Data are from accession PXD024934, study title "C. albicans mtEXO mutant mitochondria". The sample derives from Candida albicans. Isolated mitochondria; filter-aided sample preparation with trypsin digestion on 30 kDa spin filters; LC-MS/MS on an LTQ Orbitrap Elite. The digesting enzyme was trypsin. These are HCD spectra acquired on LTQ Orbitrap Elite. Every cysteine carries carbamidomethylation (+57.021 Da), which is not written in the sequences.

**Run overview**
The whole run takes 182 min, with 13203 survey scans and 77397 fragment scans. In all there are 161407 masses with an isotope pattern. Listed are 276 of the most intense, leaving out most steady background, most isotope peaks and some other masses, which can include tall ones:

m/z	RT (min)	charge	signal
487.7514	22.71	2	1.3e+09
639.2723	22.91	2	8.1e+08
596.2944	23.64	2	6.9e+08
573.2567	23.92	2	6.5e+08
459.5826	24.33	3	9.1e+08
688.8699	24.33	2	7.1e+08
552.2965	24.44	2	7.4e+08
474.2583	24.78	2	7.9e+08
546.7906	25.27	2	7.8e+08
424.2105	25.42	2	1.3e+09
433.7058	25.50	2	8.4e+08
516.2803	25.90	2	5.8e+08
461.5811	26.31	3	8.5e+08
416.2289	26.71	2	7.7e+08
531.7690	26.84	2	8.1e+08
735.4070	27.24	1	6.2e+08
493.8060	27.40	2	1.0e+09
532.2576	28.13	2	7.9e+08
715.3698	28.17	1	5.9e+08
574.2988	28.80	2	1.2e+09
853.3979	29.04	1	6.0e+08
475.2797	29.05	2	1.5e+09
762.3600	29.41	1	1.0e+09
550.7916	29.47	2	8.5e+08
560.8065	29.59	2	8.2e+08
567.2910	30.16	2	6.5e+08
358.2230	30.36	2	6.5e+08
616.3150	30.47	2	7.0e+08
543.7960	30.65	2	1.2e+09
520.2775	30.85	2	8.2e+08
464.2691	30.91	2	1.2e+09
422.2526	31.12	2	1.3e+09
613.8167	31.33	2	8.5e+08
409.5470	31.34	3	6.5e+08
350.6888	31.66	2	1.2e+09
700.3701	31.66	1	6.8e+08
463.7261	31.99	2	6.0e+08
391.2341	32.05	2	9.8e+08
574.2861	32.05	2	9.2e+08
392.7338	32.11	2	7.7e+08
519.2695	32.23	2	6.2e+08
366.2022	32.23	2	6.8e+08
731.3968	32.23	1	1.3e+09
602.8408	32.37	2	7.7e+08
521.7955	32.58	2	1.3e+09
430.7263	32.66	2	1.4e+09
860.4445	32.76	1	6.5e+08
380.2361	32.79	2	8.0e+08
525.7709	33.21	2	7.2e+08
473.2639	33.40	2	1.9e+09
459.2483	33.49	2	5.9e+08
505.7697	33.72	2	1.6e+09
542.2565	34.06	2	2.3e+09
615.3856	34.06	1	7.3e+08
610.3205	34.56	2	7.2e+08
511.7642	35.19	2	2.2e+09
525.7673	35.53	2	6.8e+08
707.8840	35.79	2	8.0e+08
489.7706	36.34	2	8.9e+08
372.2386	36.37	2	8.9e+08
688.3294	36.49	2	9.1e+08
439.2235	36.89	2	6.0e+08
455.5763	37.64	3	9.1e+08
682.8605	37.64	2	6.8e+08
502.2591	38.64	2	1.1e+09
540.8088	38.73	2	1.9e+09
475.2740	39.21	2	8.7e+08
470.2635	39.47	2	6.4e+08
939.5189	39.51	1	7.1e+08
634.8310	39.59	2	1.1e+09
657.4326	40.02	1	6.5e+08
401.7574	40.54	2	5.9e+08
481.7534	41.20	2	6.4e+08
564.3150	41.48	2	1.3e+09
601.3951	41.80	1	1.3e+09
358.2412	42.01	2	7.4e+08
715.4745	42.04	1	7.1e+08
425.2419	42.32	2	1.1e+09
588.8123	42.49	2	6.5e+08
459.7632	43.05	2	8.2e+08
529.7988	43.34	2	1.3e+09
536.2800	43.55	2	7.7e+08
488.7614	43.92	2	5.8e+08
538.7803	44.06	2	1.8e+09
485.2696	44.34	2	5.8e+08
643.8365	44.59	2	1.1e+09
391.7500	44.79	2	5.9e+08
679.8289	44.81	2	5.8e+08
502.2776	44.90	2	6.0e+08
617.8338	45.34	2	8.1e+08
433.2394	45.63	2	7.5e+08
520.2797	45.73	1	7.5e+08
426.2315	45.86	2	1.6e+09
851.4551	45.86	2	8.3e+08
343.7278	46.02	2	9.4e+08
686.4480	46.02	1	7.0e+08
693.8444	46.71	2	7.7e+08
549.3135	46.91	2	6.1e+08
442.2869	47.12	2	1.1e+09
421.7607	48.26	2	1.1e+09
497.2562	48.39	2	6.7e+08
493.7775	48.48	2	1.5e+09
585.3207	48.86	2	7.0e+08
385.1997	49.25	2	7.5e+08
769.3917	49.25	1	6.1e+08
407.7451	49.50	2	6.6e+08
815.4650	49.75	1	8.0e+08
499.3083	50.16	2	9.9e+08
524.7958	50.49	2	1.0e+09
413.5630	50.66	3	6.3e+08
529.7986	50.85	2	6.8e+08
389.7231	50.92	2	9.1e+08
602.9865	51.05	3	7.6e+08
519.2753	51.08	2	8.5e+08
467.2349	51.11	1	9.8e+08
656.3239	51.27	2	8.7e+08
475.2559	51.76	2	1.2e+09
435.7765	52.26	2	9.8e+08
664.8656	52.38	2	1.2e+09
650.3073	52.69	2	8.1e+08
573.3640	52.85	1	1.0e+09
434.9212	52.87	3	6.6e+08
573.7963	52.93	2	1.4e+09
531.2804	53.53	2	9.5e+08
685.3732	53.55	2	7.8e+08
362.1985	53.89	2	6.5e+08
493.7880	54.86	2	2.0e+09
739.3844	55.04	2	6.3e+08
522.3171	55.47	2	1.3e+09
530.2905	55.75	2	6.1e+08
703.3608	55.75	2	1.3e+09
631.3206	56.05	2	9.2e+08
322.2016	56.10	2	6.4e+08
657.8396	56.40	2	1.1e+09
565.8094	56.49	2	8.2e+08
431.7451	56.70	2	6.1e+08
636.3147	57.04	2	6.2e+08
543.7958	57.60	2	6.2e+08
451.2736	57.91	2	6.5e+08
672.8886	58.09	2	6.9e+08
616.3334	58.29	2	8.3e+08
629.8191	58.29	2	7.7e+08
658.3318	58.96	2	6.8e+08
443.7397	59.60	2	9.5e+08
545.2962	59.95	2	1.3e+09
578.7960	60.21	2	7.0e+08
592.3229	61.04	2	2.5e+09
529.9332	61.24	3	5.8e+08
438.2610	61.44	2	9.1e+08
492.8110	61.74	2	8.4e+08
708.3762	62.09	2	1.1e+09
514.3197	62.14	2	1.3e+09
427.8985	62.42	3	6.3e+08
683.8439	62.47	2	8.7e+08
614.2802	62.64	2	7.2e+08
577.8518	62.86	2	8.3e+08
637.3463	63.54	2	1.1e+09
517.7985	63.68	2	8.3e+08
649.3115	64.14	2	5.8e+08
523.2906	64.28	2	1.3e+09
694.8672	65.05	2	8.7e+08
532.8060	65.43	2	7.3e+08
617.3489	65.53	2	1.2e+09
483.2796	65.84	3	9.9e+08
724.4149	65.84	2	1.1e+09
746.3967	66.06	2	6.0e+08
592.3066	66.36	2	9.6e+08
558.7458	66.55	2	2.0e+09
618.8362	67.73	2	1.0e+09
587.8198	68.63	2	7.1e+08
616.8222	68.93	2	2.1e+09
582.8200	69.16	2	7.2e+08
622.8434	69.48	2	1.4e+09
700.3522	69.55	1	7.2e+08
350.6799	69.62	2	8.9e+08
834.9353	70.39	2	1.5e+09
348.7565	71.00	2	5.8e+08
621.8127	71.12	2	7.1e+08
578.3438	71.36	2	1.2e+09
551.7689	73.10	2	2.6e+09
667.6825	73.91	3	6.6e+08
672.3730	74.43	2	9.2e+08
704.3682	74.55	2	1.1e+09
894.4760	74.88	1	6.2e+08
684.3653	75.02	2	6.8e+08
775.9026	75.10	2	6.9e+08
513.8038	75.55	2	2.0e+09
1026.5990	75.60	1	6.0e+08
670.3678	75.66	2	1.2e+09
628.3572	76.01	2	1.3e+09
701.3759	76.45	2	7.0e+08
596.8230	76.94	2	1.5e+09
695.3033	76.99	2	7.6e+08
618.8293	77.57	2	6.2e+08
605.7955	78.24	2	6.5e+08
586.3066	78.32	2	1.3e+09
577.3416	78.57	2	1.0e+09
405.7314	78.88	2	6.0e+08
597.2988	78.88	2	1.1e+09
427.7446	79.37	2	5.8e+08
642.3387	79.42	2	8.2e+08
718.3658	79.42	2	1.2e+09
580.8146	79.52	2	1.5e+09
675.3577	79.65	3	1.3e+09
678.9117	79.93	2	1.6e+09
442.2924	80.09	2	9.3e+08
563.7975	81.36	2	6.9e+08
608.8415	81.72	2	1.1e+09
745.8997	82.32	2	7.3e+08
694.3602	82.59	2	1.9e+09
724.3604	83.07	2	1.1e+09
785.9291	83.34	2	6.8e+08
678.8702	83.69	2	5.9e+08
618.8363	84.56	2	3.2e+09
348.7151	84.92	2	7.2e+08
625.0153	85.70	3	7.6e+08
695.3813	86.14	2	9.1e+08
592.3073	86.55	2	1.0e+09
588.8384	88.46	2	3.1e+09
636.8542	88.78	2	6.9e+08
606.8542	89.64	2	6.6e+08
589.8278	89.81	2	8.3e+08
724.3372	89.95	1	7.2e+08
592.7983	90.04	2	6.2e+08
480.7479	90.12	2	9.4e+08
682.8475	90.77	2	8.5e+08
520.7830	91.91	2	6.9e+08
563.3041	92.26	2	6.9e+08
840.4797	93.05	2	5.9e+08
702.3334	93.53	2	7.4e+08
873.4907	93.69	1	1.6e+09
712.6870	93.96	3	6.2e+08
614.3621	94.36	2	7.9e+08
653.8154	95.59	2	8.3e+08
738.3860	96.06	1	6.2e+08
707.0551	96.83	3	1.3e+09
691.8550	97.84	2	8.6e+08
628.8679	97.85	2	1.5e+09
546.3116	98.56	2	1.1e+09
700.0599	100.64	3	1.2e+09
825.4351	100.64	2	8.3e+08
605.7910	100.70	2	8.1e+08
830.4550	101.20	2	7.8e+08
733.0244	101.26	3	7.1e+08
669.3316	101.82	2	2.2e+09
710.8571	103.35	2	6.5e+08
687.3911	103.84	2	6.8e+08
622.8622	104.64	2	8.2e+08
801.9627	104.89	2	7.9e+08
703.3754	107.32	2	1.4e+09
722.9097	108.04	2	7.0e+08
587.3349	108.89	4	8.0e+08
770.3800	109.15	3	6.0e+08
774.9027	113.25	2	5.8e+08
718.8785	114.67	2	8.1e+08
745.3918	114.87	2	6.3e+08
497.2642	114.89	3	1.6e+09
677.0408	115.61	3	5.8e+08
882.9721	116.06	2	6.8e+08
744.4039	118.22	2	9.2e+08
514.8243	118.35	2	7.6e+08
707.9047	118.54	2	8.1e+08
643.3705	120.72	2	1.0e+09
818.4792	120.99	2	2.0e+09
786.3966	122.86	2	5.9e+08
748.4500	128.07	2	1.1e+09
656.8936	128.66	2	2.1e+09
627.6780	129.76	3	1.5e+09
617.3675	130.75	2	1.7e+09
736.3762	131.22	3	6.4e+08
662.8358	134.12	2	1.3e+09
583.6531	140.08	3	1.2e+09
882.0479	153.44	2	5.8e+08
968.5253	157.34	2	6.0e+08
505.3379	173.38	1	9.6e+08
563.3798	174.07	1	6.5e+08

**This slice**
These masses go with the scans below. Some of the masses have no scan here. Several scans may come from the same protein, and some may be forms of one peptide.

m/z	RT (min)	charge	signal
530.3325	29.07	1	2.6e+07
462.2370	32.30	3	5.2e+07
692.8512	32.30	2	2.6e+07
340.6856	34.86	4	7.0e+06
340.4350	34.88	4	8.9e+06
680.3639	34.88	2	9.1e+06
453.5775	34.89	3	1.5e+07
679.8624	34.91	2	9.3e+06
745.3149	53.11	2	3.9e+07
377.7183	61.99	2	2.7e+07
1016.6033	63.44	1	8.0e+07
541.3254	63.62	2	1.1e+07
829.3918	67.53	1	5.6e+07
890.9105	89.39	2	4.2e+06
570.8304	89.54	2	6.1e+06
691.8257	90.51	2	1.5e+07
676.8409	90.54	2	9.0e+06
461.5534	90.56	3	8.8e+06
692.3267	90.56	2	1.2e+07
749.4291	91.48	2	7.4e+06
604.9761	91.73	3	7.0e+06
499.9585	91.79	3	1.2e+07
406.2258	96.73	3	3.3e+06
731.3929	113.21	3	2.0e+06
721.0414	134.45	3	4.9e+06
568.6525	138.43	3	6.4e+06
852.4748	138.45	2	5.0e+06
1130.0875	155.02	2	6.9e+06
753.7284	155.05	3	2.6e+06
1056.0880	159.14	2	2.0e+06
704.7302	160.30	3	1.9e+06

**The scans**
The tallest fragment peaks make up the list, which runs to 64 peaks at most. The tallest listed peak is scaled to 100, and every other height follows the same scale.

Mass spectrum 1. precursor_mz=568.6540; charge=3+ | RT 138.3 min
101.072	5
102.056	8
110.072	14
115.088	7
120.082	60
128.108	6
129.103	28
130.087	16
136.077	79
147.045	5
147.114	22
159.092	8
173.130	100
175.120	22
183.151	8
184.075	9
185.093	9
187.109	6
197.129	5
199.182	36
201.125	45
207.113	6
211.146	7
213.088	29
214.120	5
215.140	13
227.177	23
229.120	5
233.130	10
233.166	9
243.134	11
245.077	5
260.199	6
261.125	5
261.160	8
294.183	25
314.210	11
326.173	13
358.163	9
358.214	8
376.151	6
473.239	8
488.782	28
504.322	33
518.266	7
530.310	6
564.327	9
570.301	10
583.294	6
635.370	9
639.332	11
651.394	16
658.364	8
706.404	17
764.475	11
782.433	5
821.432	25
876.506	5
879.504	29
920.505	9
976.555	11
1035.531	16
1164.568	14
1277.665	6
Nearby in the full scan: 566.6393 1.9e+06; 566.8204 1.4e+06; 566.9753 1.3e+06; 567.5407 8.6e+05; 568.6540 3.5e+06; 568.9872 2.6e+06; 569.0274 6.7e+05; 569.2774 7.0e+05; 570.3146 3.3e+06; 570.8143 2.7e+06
Identified fragments: {"175.12": "y1 +R", "564.33": "y4 +FNK", "635.37": "y5 +A", "706.40": "y6 +A", "821.43": "y7 +D", "920.51": "y8 +V", "1035.53": "y9 +D", "518.27": "y9++", "1164.57": "y10 +E", "1277.67": "y11 +L", "639.33": "y11++", "201.13": "b2 +SI", "314.21": "b3 +L", "173.13": "a2", "358.16": "int LED", "102.06": "E immonium", "120.08": "F immonium"}
Best candidate: SILLLEDVDAAFNKR, probability 99%
From: Bifunctional AAA family ATPase chaperone/translocase (CAALFM_CR05970CA, Q5A283)

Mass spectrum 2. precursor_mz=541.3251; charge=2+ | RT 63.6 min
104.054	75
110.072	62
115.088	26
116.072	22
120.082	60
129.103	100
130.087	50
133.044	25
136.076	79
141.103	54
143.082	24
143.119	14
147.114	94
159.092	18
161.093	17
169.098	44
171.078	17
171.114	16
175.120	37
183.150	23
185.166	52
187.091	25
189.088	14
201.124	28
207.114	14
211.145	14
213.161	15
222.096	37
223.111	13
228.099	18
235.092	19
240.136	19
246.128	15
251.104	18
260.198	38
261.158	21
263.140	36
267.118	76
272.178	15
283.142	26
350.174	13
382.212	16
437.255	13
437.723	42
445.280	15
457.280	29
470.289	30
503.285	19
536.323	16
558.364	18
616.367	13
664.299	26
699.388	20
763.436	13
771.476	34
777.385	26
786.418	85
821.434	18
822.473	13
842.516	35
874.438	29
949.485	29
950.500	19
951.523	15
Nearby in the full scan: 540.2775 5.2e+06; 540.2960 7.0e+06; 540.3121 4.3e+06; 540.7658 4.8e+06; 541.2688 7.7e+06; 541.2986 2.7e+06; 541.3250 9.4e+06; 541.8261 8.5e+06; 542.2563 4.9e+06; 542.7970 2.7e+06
Identified fragments: {"147.11": "y1 +K", "260.20": "y2 +I", "445.28": "y4 +NA", "558.36": "y5 +I", "771.48": "y7 +NV", "842.52": "y8 +A", "470.29": "y9++ +P", "143.08": "b2 +AA", "240.14": "b3 +P", "129.10": "y1-H2O", "130.09": "y1-NH3", "115.09": "a2"}
Best candidate: AAPANVINAIK, probability 99%
From: Hsp90 co-chaperone Cdc37 (CDC37, Q8X1E6)

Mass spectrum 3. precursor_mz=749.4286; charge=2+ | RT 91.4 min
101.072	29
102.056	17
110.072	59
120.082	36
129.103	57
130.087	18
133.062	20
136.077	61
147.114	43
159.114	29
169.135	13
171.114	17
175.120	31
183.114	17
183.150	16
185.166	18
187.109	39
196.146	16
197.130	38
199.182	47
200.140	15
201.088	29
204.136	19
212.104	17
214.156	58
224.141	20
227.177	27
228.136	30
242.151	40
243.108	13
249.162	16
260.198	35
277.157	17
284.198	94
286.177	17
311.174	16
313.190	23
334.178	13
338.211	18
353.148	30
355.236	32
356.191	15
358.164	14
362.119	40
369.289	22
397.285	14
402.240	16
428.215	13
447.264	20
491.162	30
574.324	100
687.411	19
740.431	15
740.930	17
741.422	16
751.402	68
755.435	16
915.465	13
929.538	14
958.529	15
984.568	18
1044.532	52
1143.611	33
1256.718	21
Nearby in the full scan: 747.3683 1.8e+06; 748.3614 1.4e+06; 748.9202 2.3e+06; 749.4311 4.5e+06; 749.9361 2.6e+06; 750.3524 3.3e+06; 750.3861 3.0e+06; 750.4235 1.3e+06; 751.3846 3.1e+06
Identified fragments: {"147.11": "y1 +K", "574.32": "y5", "687.41": "y6 +I", "929.54": "y8 +LE", "1256.72": "y11 +LVD", "242.15": "b2 +QL", "355.24": "b3 +L", "129.10": "y1-H2O", "130.09": "y1-NH3", "224.14": "b2-H2O", "338.21": "b3-NH3", "101.07": "a1", "214.16": "a2", "740.43": "precursor-H2O++", "313.19": "int PSK", "358.16": "int DLE", "428.22": "int PSKD", "102.06": "E immonium", "740.93": "precursor-H2O++ 13C"}
Best candidate: QLLVDLEIPSKDK, probability 90%
From: Bifunctional AAA family ATPase chaperone/translocase (CAALFM_CR05970CA, Q5A283)

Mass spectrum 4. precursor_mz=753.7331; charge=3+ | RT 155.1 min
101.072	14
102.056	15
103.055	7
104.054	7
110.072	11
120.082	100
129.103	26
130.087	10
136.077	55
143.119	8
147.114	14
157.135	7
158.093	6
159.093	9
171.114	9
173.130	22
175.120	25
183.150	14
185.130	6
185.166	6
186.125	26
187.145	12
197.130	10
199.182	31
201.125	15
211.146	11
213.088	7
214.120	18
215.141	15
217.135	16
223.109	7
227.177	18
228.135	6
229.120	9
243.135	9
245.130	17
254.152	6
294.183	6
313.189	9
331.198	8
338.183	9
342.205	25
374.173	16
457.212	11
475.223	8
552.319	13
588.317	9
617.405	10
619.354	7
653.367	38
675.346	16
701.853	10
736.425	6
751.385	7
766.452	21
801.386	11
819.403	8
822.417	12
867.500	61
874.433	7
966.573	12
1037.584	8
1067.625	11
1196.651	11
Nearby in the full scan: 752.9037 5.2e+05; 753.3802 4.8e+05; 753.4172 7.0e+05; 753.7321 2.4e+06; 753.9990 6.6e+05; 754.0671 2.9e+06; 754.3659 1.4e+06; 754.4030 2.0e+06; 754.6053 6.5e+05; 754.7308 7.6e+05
Identified fragments: {"175.12": "y1 +R", "338.18": "y2 +Y", "552.32": "y4 +TL", "653.37": "y5 +T", "766.45": "y6 +L", "867.50": "y7 +T", "966.57": "y8 +V", "1067.63": "y9 +T", "1196.65": "y10 +E", "227.18": "b2 +LL", "342.21": "b3 +D", "819.40": "b8", "158.09": "y1-NH3", "801.39": "b8-H2O", "199.18": "a2", "173.13": "int TV-CO", "187.15": "int TL-CO", "197.13": "int TL-H2O", "201.13": "int TV", "215.14": "int TL", "217.14": "int PF-CO", "229.12": "int LD", "245.13": "int PF", "374.17": "int PFE", "475.22": "int TPFE", "102.06": "E immonium", "104.05": "M immonium", "120.08": "F immonium", "136.08": "Y immonium"}
Best candidate: LLDMTSGTPFETVTLTTLYR, probability 90%
From: Bifunctional AAA family ATPase chaperone/translocase (CAALFM_CR05970CA, Q5A283)

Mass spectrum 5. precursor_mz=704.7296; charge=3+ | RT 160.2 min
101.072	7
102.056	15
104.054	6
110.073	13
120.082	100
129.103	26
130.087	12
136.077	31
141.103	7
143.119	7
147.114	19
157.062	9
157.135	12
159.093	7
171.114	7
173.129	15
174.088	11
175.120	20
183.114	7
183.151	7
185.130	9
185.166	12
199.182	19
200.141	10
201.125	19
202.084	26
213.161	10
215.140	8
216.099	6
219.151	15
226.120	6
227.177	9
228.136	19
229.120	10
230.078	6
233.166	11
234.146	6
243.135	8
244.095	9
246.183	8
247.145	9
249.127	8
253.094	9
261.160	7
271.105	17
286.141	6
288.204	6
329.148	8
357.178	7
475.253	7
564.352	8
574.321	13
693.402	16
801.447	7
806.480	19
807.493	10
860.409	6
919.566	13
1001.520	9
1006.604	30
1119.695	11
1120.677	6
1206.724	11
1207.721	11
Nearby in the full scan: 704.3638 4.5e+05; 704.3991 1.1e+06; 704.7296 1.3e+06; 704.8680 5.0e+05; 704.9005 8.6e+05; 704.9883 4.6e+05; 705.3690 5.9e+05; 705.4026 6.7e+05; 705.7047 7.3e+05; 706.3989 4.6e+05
Identified fragments: {"147.11": "y1 +K", "246.18": "y2 +V", "475.25": "y4 +ND", "574.32": "y5 +V", "801.45": "y7 +NI", "1001.52": "y9 +AE", "227.18": "b2 +LL", "129.10": "y1-H2O", "130.09": "y1-NH3", "229.12": "y4-H2O++", "199.18": "a2", "102.06": "E immonium"}
Best candidate: LLGSVILDEGIAENIVNDVK selected as M+1, probability 90%
From: Bifunctional AAA family ATPase chaperone/translocase (CAALFM_CR05970CA, Q5A283)

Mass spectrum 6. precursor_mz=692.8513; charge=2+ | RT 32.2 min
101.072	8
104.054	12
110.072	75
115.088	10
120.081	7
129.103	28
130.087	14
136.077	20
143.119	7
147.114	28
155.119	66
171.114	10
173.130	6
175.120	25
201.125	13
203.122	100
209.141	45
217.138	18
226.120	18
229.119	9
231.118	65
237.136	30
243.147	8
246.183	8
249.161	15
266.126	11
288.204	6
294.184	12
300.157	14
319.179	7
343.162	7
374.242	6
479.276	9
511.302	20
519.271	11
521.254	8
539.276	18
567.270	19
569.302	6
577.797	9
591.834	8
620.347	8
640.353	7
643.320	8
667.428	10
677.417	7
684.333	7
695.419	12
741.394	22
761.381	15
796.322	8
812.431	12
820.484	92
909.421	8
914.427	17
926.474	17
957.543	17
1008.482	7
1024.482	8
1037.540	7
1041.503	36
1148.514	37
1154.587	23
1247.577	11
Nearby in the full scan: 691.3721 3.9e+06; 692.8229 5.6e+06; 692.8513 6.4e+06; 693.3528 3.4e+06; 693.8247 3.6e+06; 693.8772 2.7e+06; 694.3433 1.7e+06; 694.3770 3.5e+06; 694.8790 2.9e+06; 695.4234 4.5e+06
Identified fragments: {"147.11": "y1 +K", "246.18": "y2 +V", "374.24": "y3 +Q", "511.30": "y4 +H", "741.39": "y6 +TE", "812.43": "y7 +A", "926.47": "y8 +N", "1041.50": "y9 +D", "521.25": "y9++", "1154.59": "y10 +I", "577.80": "y10++", "643.32": "y11++ +M", "231.12": "b2 +VM", "129.10": "y1-H2O", "130.09": "y1-NH3", "1024.48": "y9-NH3", "203.12": "a2", "684.33": "precursor-NH3++", "201.13": "int ID-CO", "229.12": "int ID", "266.13": "int HQ", "343.16": "int IDN", "101.07": "Q immonium", "104.05": "M immonium", "110.07": "H immonium"}
Best candidate: VMIDNATEHQVK, probability 99%
From: Bifunctional AAA family ATPase chaperone/translocase (CAALFM_CR05970CA, Q5A283)

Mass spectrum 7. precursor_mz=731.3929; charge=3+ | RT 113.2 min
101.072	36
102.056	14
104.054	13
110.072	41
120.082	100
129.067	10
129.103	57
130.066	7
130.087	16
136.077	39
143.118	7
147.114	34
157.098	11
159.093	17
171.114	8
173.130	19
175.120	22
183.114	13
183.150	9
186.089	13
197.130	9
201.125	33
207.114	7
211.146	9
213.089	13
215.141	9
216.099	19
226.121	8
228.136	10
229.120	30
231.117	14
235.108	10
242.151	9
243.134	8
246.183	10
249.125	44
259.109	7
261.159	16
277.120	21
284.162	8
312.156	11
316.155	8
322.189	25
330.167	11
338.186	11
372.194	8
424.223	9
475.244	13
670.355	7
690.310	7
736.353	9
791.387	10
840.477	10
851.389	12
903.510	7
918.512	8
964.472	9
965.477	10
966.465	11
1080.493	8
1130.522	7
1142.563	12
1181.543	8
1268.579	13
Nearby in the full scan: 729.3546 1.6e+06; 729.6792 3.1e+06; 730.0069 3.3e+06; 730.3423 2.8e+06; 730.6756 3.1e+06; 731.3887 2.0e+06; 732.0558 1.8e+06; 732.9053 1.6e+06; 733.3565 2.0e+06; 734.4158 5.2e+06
Identified fragments: {"147.11": "y1 +K", "261.16": "y2 +N", "424.22": "y3 +Y", "670.36": "y5 +FV", "840.48": "y7 +GL", "228.14": "b2 +LN", "129.10": "y1-H2O", "130.09": "y1-NH3", "964.47": "b9-H2O", "965.48": "b9-NH3", "101.07": "Q immonium", "104.05": "M immonium", "110.07": "H immonium", "120.08": "F immonium", "136.08": "Y immonium"}
Best candidate: LNMQHVSTAQLQGLFVYNK selected as M+1, probability 45%
From: Bifunctional AAA family ATPase chaperone/translocase (CAALFM_CR05970CA, Q5A283), if the peptide is right

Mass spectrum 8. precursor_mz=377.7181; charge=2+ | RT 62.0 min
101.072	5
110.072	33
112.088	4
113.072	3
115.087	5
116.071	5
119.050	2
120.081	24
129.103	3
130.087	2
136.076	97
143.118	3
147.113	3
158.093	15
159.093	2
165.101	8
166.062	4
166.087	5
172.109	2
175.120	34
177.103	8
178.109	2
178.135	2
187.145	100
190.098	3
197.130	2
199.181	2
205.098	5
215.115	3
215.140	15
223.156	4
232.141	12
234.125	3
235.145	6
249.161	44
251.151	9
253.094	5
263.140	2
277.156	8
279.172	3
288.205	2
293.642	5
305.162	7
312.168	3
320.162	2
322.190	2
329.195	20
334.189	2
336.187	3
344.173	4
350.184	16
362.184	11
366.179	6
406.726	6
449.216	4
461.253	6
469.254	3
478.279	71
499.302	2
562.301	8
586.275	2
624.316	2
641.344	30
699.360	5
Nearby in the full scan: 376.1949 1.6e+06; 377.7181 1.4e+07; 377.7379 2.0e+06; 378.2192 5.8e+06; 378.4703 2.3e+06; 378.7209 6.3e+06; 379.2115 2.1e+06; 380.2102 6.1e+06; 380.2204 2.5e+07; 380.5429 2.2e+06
Identified fragments: -
Best candidate: unassigned

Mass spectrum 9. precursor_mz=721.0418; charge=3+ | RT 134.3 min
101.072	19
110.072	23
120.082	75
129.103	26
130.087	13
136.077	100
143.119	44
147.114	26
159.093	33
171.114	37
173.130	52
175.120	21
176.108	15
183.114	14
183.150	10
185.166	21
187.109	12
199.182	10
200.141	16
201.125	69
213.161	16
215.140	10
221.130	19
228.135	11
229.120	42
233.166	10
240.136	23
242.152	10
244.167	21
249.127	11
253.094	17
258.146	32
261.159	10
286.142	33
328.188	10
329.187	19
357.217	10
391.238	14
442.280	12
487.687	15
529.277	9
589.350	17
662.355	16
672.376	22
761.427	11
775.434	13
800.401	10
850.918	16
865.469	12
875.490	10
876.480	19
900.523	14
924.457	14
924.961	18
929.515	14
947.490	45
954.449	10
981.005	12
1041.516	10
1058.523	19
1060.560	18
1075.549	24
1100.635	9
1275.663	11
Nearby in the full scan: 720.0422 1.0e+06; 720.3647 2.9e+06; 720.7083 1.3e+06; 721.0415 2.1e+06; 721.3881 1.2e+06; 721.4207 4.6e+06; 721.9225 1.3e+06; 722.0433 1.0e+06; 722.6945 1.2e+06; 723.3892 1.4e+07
Identified fragments: {"175.12": "y1 +R", "800.40": "y13++", "850.92": "y14++ +T", "924.46": "y15++ +F", "981.01": "y16++ +I", "201.13": "b2 +TV", "183.11": "b2-H2O", "173.13": "a2", "101.07": "Q immonium", "120.08": "F immonium", "159.09": "W immonium", "924.96": "y15++ 13C"}
Best candidate: TVIFTSWGPEWRPFGQPR, probability 90%
From: Bifunctional AAA family ATPase chaperone/translocase (CAALFM_CR05970CA, Q5A283)

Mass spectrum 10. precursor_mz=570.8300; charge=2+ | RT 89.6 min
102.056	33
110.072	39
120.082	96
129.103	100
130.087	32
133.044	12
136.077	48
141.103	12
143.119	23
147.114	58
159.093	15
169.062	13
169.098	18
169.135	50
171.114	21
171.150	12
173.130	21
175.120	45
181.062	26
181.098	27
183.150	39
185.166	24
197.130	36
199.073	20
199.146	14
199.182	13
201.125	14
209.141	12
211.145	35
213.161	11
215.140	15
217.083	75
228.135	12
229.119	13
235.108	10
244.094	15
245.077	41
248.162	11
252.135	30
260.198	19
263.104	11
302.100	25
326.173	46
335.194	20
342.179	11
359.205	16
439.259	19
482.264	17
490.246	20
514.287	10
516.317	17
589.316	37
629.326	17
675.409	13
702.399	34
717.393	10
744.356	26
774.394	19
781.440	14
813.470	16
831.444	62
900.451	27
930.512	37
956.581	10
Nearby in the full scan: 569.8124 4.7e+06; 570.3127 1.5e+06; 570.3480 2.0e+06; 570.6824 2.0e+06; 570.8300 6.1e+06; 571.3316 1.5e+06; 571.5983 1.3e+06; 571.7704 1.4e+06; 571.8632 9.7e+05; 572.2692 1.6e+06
Identified fragments: {"175.12": "y1 +R", "359.21": "y3 +PS", "490.25": "y4 +M", "589.32": "y5 +V", "702.40": "y6 +I", "831.44": "y7 +E", "930.51": "y8 +V", "514.29": "y9++ +P", "211.15": "b2 +LP", "439.26": "b4 +VE", "342.18": "y3-NH3", "183.15": "a2", "326.17": "int PVE", "102.06": "E immonium"}
Best candidate: LPVEIVMPSR, probability 99%
From: Alpha-1,2-mannosyltransferase MNN23 (MNN23, Q5AP90)

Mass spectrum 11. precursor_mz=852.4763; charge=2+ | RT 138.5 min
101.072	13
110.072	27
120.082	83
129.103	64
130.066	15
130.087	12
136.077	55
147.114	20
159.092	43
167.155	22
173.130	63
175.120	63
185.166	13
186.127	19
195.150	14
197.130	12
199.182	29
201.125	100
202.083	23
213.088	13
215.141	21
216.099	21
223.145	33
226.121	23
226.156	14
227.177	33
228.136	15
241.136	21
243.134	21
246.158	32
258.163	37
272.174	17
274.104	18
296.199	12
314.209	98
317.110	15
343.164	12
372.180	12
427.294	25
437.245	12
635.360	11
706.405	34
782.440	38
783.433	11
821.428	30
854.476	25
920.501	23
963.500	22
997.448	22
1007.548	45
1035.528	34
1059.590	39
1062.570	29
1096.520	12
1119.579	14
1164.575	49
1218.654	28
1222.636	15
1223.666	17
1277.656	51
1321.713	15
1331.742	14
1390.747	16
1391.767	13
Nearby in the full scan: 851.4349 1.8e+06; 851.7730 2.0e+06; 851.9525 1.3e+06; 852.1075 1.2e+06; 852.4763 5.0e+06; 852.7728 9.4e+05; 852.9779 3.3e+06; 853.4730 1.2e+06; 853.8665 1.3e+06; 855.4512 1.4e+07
The same neutral mass as scan 1, in a different charge state and at about the same time. Shared peaks include that scan's y1, y5, y6, y7, y8, y9, y10 and y11.
Identified fragments: {"175.12": "y1 +R", "635.36": "y5", "706.41": "y6 +A", "821.43": "y7 +D", "920.50": "y8 +V", "1035.53": "y9 +D", "1164.58": "y10 +E", "1277.66": "y11 +L", "1390.75": "y12 +L", "201.13": "b2 +SI", "314.21": "b3 +L", "427.29": "b4 +L", "296.20": "b3-H2O", "173.13": "a2", "120.08": "F immonium"}
Best candidate: SILLLEDVDAAFNKR, probability 99%
From: Bifunctional AAA family ATPase chaperone/translocase (CAALFM_CR05970CA, Q5A283)
Probably mixed in: VTGDLGVVNFVEIDAR, charge 2, m/z 852.45; its peaks: y2 246.16, y8 963.50, y9 1062.57, y11 1218.65, y12 1331.74

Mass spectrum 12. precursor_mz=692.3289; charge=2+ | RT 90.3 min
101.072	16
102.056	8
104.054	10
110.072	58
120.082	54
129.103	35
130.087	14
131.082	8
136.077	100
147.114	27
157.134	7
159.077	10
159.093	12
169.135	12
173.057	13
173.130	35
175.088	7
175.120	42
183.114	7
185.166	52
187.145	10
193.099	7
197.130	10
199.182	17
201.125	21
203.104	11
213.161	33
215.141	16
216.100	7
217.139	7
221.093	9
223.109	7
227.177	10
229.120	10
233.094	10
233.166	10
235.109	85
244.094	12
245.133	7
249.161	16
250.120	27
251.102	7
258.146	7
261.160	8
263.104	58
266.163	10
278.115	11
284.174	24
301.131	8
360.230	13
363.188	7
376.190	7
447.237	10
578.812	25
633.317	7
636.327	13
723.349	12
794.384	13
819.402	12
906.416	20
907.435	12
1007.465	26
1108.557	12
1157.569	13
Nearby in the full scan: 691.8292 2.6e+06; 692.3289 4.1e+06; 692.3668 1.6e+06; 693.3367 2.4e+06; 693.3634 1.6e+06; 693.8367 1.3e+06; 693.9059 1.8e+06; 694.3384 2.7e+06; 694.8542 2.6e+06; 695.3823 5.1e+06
Identified fragments: {"147.11": "y1 +K", "284.17": "y2 +H", "447.24": "y3 +Y", "633.32": "y4 +W", "906.42": "y7 +SGE", "1007.47": "y8 +T", "263.10": "b2 +DF", "376.19": "b3 +L", "129.10": "y1-H2O", "130.09": "y1-NH3", "266.16": "y2-H2O", "235.11": "a2", "187.15": "int LT-CO", "197.13": "int LT-H2O", "215.14": "int LT", "233.17": "int FL-CO", "261.16": "int FL", "301.13": "int YH", "102.06": "E immonium", "110.07": "H immonium", "120.08": "F immonium", "136.08": "Y immonium", "159.09": "W immonium"}
Best candidate: DFLTSGEWYHK selected as M+1, probability 99%
From: Bifunctional AAA family ATPase chaperone/translocase (CAALFM_CR05970CA, Q5A283)

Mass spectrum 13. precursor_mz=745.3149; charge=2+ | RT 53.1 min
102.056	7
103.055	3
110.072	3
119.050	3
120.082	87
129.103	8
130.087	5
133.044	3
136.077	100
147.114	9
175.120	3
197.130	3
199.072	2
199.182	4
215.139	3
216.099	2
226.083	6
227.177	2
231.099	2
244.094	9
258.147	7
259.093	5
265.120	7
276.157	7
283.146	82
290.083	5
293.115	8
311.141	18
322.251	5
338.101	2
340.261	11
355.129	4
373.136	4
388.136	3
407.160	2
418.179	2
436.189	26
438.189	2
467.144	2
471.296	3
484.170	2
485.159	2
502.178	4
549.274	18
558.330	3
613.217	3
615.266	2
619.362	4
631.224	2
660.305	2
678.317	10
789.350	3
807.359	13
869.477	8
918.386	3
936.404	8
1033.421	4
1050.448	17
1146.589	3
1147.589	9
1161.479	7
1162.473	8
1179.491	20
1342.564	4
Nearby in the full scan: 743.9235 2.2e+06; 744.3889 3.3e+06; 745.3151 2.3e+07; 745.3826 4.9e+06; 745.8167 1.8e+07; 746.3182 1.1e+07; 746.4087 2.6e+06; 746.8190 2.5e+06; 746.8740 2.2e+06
Identified fragments: {"147.11": "y1 +K", "276.16": "y2 +E", "436.19": "y3 +C", "549.27": "y4 +L", "678.32": "y5 +E", "807.36": "y6 +E", "936.40": "y7 +E", "1050.45": "y8 +N", "1179.49": "y9 +E", "1342.56": "y10 +Y", "311.14": "b2 +FY", "129.10": "y1-H2O", "130.09": "y1-NH3", "258.15": "y2-H2O", "418.18": "y3-H2O", "660.31": "y5-H2O", "789.35": "y6-H2O", "918.39": "y7-H2O", "1033.42": "y8-NH3", "1161.48": "y9-H2O", "1162.47": "y9-NH3", "283.15": "a2", "216.10": "int EN-CO", "226.08": "int EN-H2O", "231.10": "int EE-CO", "244.09": "int EN", "259.09": "int EE", "265.12": "int YE-CO", "290.08": "int CE", "293.12": "int YE", "355.13": "int ENE-H2O", "373.14": "int ENE", "388.14": "int EEE", "407.16": "int YEN", "502.18": "int ENEE", "102.06": "E immonium", "120.08": "F immonium", "133.04": "C(cam) immonium", "136.08": "Y immonium"}
Best candidate: FYENEEELCEK, probability 99%
From: Bifunctional AAA family ATPase chaperone/translocase (CAALFM_CR05970CA, Q5A283)
Probably mixed in: ITENYPVDSPQVK, charge 2, m/z 745.38; its peaks: b2 215.14, y4 471.30, y5 558.33, y8 869.48, y10 1146.59

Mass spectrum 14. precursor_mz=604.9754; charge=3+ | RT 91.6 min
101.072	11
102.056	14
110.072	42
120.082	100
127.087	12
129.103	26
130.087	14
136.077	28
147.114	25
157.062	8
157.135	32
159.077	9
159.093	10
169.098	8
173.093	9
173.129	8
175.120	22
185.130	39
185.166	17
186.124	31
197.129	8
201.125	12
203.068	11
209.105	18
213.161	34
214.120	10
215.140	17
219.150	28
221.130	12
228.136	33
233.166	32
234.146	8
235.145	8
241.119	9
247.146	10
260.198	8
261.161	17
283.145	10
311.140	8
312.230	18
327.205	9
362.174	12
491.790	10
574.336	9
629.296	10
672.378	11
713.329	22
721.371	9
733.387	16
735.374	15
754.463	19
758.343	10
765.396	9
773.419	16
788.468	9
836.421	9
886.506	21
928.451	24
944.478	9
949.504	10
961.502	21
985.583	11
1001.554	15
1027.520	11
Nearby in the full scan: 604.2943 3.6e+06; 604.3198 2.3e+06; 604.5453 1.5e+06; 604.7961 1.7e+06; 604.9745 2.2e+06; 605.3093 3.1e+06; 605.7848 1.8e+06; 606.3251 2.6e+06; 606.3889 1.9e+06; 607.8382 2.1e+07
Identified fragments: {"147.11": "y1 +K", "260.20": "y2 +I", "209.11": "b2 +HA", "713.33": "b6", "129.10": "y1-H2O", "130.09": "y1-NH3", "101.07": "Q immonium", "102.06": "E immonium", "110.07": "H immonium", "120.08": "F immonium"}
Best candidate: HAFLEDVNQTFNHIK, probability 55%
From: Hsp90 co-chaperone Cdc37 (CDC37, Q8X1E6), if the peptide is right

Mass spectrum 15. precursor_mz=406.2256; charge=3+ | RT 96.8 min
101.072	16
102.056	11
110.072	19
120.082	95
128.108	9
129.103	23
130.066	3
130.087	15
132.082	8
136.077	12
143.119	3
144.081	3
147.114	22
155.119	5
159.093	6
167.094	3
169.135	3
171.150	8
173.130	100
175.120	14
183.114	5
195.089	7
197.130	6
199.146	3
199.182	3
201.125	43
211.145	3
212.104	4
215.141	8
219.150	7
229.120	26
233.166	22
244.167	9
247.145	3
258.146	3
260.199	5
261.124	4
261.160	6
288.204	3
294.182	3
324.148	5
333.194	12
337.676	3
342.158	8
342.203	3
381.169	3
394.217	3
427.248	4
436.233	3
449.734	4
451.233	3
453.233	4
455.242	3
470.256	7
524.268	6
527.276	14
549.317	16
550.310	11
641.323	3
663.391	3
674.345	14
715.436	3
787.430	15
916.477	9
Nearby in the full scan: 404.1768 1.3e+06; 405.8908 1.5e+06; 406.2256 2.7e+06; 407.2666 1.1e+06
Identified fragments: {"147.11": "y1 +K", "333.19": "y2 +W", "470.26": "y3 +H", "527.28": "y4 +G", "674.35": "y5 +F", "337.68": "y5++", "787.43": "y6 +L", "394.22": "y6++", "916.48": "y7 +E", "201.13": "b2 +TV", "129.10": "y1-H2O", "130.09": "y1-NH3", "449.73": "y7-H2O++", "183.11": "b2-H2O", "173.13": "a2", "167.09": "int GH-CO", "171.15": "int VV-CO", "195.09": "int GH", "199.15": "int VV", "229.12": "int VE", "233.17": "int LF-CO", "261.16": "int LF", "324.15": "int HW", "342.16": "int FGH", "342.20": "int VEL", "381.17": "int GHW", "455.24": "int LFGH", "102.06": "E immonium", "110.07": "H immonium", "120.08": "F immonium", "159.09": "W immonium"}
Best candidate: TVVELFGHWK selected as M+1, probability 99%
From: Tyrosine protein phosphatase (LTP1, A0A1D8PE91)

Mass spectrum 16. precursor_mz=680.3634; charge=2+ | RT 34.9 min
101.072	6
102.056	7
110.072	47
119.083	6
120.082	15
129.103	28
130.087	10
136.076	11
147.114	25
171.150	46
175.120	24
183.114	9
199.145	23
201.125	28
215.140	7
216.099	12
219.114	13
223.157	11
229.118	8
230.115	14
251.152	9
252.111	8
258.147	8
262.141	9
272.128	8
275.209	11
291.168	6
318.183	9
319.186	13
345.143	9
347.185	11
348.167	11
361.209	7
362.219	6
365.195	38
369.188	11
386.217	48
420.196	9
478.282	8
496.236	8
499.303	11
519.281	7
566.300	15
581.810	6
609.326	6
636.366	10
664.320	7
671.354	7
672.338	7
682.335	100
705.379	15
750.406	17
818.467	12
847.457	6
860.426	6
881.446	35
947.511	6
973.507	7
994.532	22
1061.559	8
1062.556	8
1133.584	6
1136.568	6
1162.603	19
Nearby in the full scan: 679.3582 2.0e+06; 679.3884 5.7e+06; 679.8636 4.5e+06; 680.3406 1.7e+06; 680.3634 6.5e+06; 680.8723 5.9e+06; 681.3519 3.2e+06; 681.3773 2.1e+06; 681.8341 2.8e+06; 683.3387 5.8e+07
Identified fragments: {"175.12": "y1 +R", "386.22": "y3 +PN", "499.30": "y4 +I", "636.37": "y5 +H", "750.41": "y6 +N", "881.45": "y7 +M", "994.53": "y8 +L", "566.30": "y9++ +H", "365.20": "b3 +LNH", "478.28": "b4 +L", "609.33": "b5 +M", "860.43": "b7 +NH", "973.51": "b8 +I", "369.19": "y3-NH3", "347.19": "b3-H2O", "348.17": "b3-NH3", "671.35": "precursor-NH3++", "496.24": "int NHLM", "110.07": "H immonium"}
Best candidate: LNHLMNHIPNR selected as M+1, probability 99%
From: Bifunctional AAA family ATPase chaperone/translocase (CAALFM_CR05970CA, Q5A283)

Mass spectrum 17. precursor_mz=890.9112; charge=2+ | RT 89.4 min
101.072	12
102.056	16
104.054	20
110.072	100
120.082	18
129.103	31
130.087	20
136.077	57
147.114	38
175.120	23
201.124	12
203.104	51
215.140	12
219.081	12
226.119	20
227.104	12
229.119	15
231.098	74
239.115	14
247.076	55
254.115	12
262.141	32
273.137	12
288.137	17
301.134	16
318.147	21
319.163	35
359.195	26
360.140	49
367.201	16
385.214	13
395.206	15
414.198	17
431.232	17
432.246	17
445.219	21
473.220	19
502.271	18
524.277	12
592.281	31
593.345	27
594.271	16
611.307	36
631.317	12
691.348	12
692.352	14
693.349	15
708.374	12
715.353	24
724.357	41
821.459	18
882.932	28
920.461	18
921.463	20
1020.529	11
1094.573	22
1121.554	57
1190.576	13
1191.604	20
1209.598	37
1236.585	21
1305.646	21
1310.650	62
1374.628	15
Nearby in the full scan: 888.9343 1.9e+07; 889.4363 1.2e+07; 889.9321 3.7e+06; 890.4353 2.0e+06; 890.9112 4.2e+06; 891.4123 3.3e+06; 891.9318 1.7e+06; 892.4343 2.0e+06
Identified fragments: {"147.11": "y1 +K", "262.14": "y2 +D", "524.28": "y4 +YV", "611.31": "y5 +S", "1121.55": "y10", "1236.59": "y11 +D", "247.08": "b2 +MD", "129.10": "y1-H2O", "130.09": "y1-NH3", "693.35": "y6-NH3", "219.08": "a2", "414.20": "int DLGQ", "101.07": "Q immonium", "102.06": "E immonium", "104.05": "M immonium", "136.08": "Y immonium"}
Best candidate: MDLGQDPENAVSYVDK, probability 90%
From: Alpha-1,2-mannosyltransferase MNN23 (MNN23, Q5AP90)

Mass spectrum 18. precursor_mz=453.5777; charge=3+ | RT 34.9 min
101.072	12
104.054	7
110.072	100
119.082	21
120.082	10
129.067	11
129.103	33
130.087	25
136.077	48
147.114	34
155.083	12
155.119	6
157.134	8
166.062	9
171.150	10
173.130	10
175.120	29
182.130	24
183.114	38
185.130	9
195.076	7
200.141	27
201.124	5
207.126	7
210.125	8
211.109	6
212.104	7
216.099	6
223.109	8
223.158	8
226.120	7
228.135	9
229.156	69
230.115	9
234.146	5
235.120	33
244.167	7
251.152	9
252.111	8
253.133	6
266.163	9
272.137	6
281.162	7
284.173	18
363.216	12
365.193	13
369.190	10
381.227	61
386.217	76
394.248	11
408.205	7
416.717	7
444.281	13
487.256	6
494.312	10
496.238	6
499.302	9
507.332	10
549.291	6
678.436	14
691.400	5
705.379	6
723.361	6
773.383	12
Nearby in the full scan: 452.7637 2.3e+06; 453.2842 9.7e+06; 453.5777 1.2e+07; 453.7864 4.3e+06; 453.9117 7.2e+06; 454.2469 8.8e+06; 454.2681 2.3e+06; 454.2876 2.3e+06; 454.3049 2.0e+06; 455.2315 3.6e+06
Identified fragments: {"175.12": "y1 +R", "386.22": "y3 +PN", "499.30": "y4 +I", "228.14": "b2 +LN", "365.19": "b3 +H", "723.36": "b6 +LMN", "487.26": "b8++ +HI", "272.14": "y2-NH3", "369.19": "y3-NH3", "210.13": "b2-H2O", "211.11": "b2-NH3", "200.14": "a2", "496.24": "int NHLM", "104.05": "M immonium", "110.07": "H immonium"}
Best candidate: LNHLMNHIPNR, probability 99%
From: Bifunctional AAA family ATPase chaperone/translocase (CAALFM_CR05970CA, Q5A283)

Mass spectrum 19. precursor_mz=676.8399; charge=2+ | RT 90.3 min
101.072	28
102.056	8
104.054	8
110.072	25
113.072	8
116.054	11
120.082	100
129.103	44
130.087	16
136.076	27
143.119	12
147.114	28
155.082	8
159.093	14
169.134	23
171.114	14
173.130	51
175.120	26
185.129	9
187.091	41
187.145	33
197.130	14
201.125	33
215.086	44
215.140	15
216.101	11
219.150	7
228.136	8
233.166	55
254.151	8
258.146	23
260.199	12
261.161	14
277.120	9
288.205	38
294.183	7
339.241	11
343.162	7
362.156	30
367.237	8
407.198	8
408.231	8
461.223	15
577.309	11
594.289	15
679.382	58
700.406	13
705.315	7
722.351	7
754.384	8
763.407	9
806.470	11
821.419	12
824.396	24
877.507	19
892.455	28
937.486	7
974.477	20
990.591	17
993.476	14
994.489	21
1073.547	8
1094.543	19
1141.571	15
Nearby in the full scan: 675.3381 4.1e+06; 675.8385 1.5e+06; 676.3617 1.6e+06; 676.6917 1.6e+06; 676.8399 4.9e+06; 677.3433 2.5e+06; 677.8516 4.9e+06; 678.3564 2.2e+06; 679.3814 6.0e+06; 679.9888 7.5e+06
Identified fragments: -
Best candidate: not identified

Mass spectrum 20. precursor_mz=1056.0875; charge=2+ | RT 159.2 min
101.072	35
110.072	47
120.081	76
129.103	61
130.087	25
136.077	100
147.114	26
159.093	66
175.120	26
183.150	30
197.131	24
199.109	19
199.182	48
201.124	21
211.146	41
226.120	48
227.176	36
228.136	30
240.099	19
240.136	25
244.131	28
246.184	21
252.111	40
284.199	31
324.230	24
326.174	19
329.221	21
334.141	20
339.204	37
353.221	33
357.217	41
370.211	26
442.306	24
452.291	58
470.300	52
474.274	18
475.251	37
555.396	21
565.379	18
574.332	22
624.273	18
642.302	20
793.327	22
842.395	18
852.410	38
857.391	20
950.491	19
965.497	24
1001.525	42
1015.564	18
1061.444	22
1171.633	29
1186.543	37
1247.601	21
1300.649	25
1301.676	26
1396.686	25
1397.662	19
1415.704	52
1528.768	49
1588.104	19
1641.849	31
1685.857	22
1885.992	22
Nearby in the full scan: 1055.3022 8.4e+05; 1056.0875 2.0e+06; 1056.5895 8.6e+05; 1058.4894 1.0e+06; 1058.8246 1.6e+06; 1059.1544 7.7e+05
Identified fragments: {"147.11": "y1 +K", "246.18": "y2 +V", "475.25": "y4 +ND", "1001.53": "y9", "1171.63": "y11 +GI", "1300.65": "y12 +E", "1415.70": "y13 +D", "1528.77": "y14 +L", "1641.85": "y15 +I", "227.18": "b2 +LL", "284.20": "b3 +G", "470.30": "b5 +SV", "129.10": "y1-H2O", "130.09": "y1-NH3", "353.22": "b4-H2O", "452.29": "b5-H2O", "565.38": "b6-H2O", "199.18": "a2", "442.31": "a5", "226.12": "int GSV-H2O", "244.13": "int GSV", "357.22": "int LGSV"}
Best candidate: LLGSVILDEGIAENIVNDVK, probability 99%
From: Bifunctional AAA family ATPase chaperone/translocase (CAALFM_CR05970CA, Q5A283)

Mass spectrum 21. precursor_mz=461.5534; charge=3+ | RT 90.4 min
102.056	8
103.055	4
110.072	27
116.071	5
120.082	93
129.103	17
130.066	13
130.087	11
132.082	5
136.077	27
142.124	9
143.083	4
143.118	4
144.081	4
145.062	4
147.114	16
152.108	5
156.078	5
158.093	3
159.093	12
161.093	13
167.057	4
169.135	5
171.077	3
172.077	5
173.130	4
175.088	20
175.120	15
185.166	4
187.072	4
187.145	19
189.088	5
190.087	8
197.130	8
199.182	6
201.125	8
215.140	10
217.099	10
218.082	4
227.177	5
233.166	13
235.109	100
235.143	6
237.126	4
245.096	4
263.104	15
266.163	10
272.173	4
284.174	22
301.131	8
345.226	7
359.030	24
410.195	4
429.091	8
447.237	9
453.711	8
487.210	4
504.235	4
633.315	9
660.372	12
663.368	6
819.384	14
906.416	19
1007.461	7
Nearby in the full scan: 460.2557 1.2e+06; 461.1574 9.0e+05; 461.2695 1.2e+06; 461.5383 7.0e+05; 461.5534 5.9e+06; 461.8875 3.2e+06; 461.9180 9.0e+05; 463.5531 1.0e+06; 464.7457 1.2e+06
Identified fragments: {"147.11": "y1 +K", "284.17": "y2 +H", "447.24": "y3 +Y", "633.32": "y4 +W", "819.38": "y6 +GE", "410.20": "y6++", "906.42": "y7 +S", "453.71": "y7++", "1007.46": "y8 +T", "504.24": "y8++", "263.10": "b2 +DF", "129.10": "y1-H2O", "130.09": "y1-NH3", "266.16": "y2-H2O", "245.10": "b2-H2O", "235.11": "a2", "145.06": "int SG", "161.09": "int TS-CO", "171.08": "int TS-H2O", "187.07": "int GE", "187.15": "int LT-CO", "189.09": "int TS", "197.13": "int LT-H2O", "215.14": "int LT", "301.13": "int YH", "487.21": "int WYH", "102.06": "E immonium", "110.07": "H immonium", "120.08": "F immonium", "136.08": "Y immonium", "159.09": "W immonium"}
Best candidate: DFLTSGEWYHK, probability 99%
From: Bifunctional AAA family ATPase chaperone/translocase (CAALFM_CR05970CA, Q5A283)

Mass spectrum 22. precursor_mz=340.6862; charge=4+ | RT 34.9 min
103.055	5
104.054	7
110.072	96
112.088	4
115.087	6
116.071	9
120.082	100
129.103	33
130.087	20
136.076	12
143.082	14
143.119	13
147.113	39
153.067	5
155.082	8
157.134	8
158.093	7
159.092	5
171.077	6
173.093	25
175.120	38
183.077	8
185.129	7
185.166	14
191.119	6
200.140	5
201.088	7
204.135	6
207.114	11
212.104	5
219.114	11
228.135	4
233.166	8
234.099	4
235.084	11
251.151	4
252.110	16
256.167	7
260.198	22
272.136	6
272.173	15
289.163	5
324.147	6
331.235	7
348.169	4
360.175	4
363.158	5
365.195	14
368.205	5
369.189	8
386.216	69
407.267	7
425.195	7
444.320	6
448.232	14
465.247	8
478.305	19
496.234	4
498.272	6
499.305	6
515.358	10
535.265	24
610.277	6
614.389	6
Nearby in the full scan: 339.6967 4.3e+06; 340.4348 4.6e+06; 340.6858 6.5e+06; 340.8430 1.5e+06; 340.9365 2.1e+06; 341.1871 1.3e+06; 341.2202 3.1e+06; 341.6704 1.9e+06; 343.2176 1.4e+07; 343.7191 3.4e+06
Identified fragments: {"175.12": "y1 +R", "289.16": "y2 +N", "386.22": "y3 +P", "499.31": "y4 +I", "228.14": "b2 +LN", "365.20": "b3 +H", "158.09": "y1-NH3", "272.14": "y2-NH3", "368.21": "y3-H2O", "369.19": "y3-NH3", "348.17": "b3-NH3", "200.14": "a2", "496.23": "int NHLM", "104.05": "M immonium", "110.07": "H immonium", "112.09": "R-NH3 immonium"}
Best candidate: LNHLMNHIPNR selected as M+1, probability 99%
From: Bifunctional AAA family ATPase chaperone/translocase (CAALFM_CR05970CA, Q5A283)

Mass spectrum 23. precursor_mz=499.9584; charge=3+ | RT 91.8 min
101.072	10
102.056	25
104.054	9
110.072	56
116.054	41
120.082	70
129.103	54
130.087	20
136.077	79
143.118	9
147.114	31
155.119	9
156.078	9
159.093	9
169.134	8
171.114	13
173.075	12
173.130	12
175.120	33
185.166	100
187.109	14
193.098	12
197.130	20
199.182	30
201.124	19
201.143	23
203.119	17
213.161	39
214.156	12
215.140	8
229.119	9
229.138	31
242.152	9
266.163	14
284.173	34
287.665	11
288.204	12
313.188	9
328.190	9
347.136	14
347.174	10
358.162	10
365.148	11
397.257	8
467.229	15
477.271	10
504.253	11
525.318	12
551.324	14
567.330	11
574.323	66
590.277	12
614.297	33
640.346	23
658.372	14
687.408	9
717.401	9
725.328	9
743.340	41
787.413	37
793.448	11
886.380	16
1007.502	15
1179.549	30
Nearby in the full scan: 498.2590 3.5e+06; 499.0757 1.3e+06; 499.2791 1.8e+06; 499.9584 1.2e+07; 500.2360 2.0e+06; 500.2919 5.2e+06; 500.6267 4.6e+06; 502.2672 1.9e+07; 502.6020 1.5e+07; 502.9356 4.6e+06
Same neutral mass as scan 3, at another charge and at about the same time. Shared peaks include that scan's b2, y1, y5 and y6.
Identified fragments: {"147.11": "y1 +K", "477.27": "y4 +SKD", "574.32": "y5 +P", "287.67": "y5++", "687.41": "y6 +I", "242.15": "b2 +QL", "129.10": "y1-H2O", "130.09": "y1-NH3", "187.11": "y3-NH3++", "551.32": "b5-H2O", "793.45": "b7-H2O", "101.07": "a1", "214.16": "a2", "102.06": "E immonium"}
Best candidate: QLLVDLEIPSKDK, probability 90%
From: Bifunctional AAA family ATPase chaperone/translocase (CAALFM_CR05970CA, Q5A283)

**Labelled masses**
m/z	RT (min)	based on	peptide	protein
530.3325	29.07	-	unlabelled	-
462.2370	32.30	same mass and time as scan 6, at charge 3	VMIDNATEHQVK	Bifunctional AAA family ATPase chaperone/translocase (Q5A283)
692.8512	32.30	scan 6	VMIDNATEHQVK	Bifunctional AAA family ATPase chaperone/translocase (Q5A283)
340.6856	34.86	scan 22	LNHLMNHIPNR selected as M+1	Bifunctional AAA family ATPase chaperone/translocase (Q5A283)
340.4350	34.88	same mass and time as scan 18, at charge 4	LNHLMNHIPNR	Bifunctional AAA family ATPase chaperone/translocase (Q5A283)
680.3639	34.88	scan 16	LNHLMNHIPNR selected as M+1	Bifunctional AAA family ATPase chaperone/translocase (Q5A283)
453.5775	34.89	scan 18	LNHLMNHIPNR	Bifunctional AAA family ATPase chaperone/translocase (Q5A283)
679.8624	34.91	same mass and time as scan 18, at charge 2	LNHLMNHIPNR	Bifunctional AAA family ATPase chaperone/translocase (Q5A283)
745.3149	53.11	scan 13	FYENEEELCEK	Bifunctional AAA family ATPase chaperone/translocase (Q5A283)
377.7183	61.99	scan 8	unlabelled	-
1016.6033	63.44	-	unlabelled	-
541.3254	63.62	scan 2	AAPANVINAIK	CDC37
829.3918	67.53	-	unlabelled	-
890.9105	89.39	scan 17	MDLGQDPENAVSYVDK	MNN23
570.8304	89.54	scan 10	LPVEIVMPSR	MNN23
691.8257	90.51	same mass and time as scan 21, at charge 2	DFLTSGEWYHK	Bifunctional AAA family ATPase chaperone/translocase (Q5A283)
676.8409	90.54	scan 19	unlabelled	-
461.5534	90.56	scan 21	DFLTSGEWYHK	Bifunctional AAA family ATPase chaperone/translocase (Q5A283)
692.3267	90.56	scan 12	DFLTSGEWYHK selected as M+1	Bifunctional AAA family ATPase chaperone/translocase (Q5A283)
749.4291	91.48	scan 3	QLLVDLEIPSKDK	Bifunctional AAA family ATPase chaperone/translocase (Q5A283)
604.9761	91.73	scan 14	HAFLEDVNQTFNHIK (uncertain)	CDC37, if the peptide is right
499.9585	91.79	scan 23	QLLVDLEIPSKDK	Bifunctional AAA family ATPase chaperone/translocase (Q5A283)
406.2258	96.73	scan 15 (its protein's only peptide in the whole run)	TVVELFGHWK selected as M+1	LTP1 (rests on one peptide)
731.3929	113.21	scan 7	LNMQHVSTAQLQGLFVYNK selected as M+1 (only a guess)	Bifunctional AAA family ATPase chaperone/translocase (Q5A283), if the peptide is right
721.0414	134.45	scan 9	TVIFTSWGPEWRPFGQPR	Bifunctional AAA family ATPase chaperone/translocase (Q5A283)
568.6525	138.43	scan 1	SILLLEDVDAAFNKR	Bifunctional AAA family ATPase chaperone/translocase (Q5A283)
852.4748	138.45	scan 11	SILLLEDVDAAFNKR	Bifunctional AAA family ATPase chaperone/translocase (Q5A283)
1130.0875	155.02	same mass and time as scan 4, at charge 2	LLDMTSGTPFETVTLTTLYR	Bifunctional AAA family ATPase chaperone/translocase (Q5A283)
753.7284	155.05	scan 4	LLDMTSGTPFETVTLTTLYR	Bifunctional AAA family ATPase chaperone/translocase (Q5A283)
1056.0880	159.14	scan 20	LLGSVILDEGIAENIVNDVK	Bifunctional AAA family ATPase chaperone/translocase (Q5A283)
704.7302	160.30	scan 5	LLGSVILDEGIAENIVNDVK selected as M+1	Bifunctional AAA family ATPase chaperone/translocase (Q5A283)

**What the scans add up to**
- Scans 1, 3, 4, 5, 6, 9, 11, 12, 13, 16, 18, 20, 21, 22 and 23: 9 peptides of Bifunctional AAA family ATPase chaperone/translocase (CAALFM_CR05970CA, Q5A283). These scans cover residues 69-81, 147-166, 190-207, 211-241, 290-315, 371-382 and 388-398 of its 444 residues. Scan 7 may belong here too.
- Scans 10 and 17: 2 peptides of Alpha-1,2-mannosyltransferase MNN23 (MNN23, Q5AP90). These scans cover residues 107-122 and 202-211 of its 606 residues.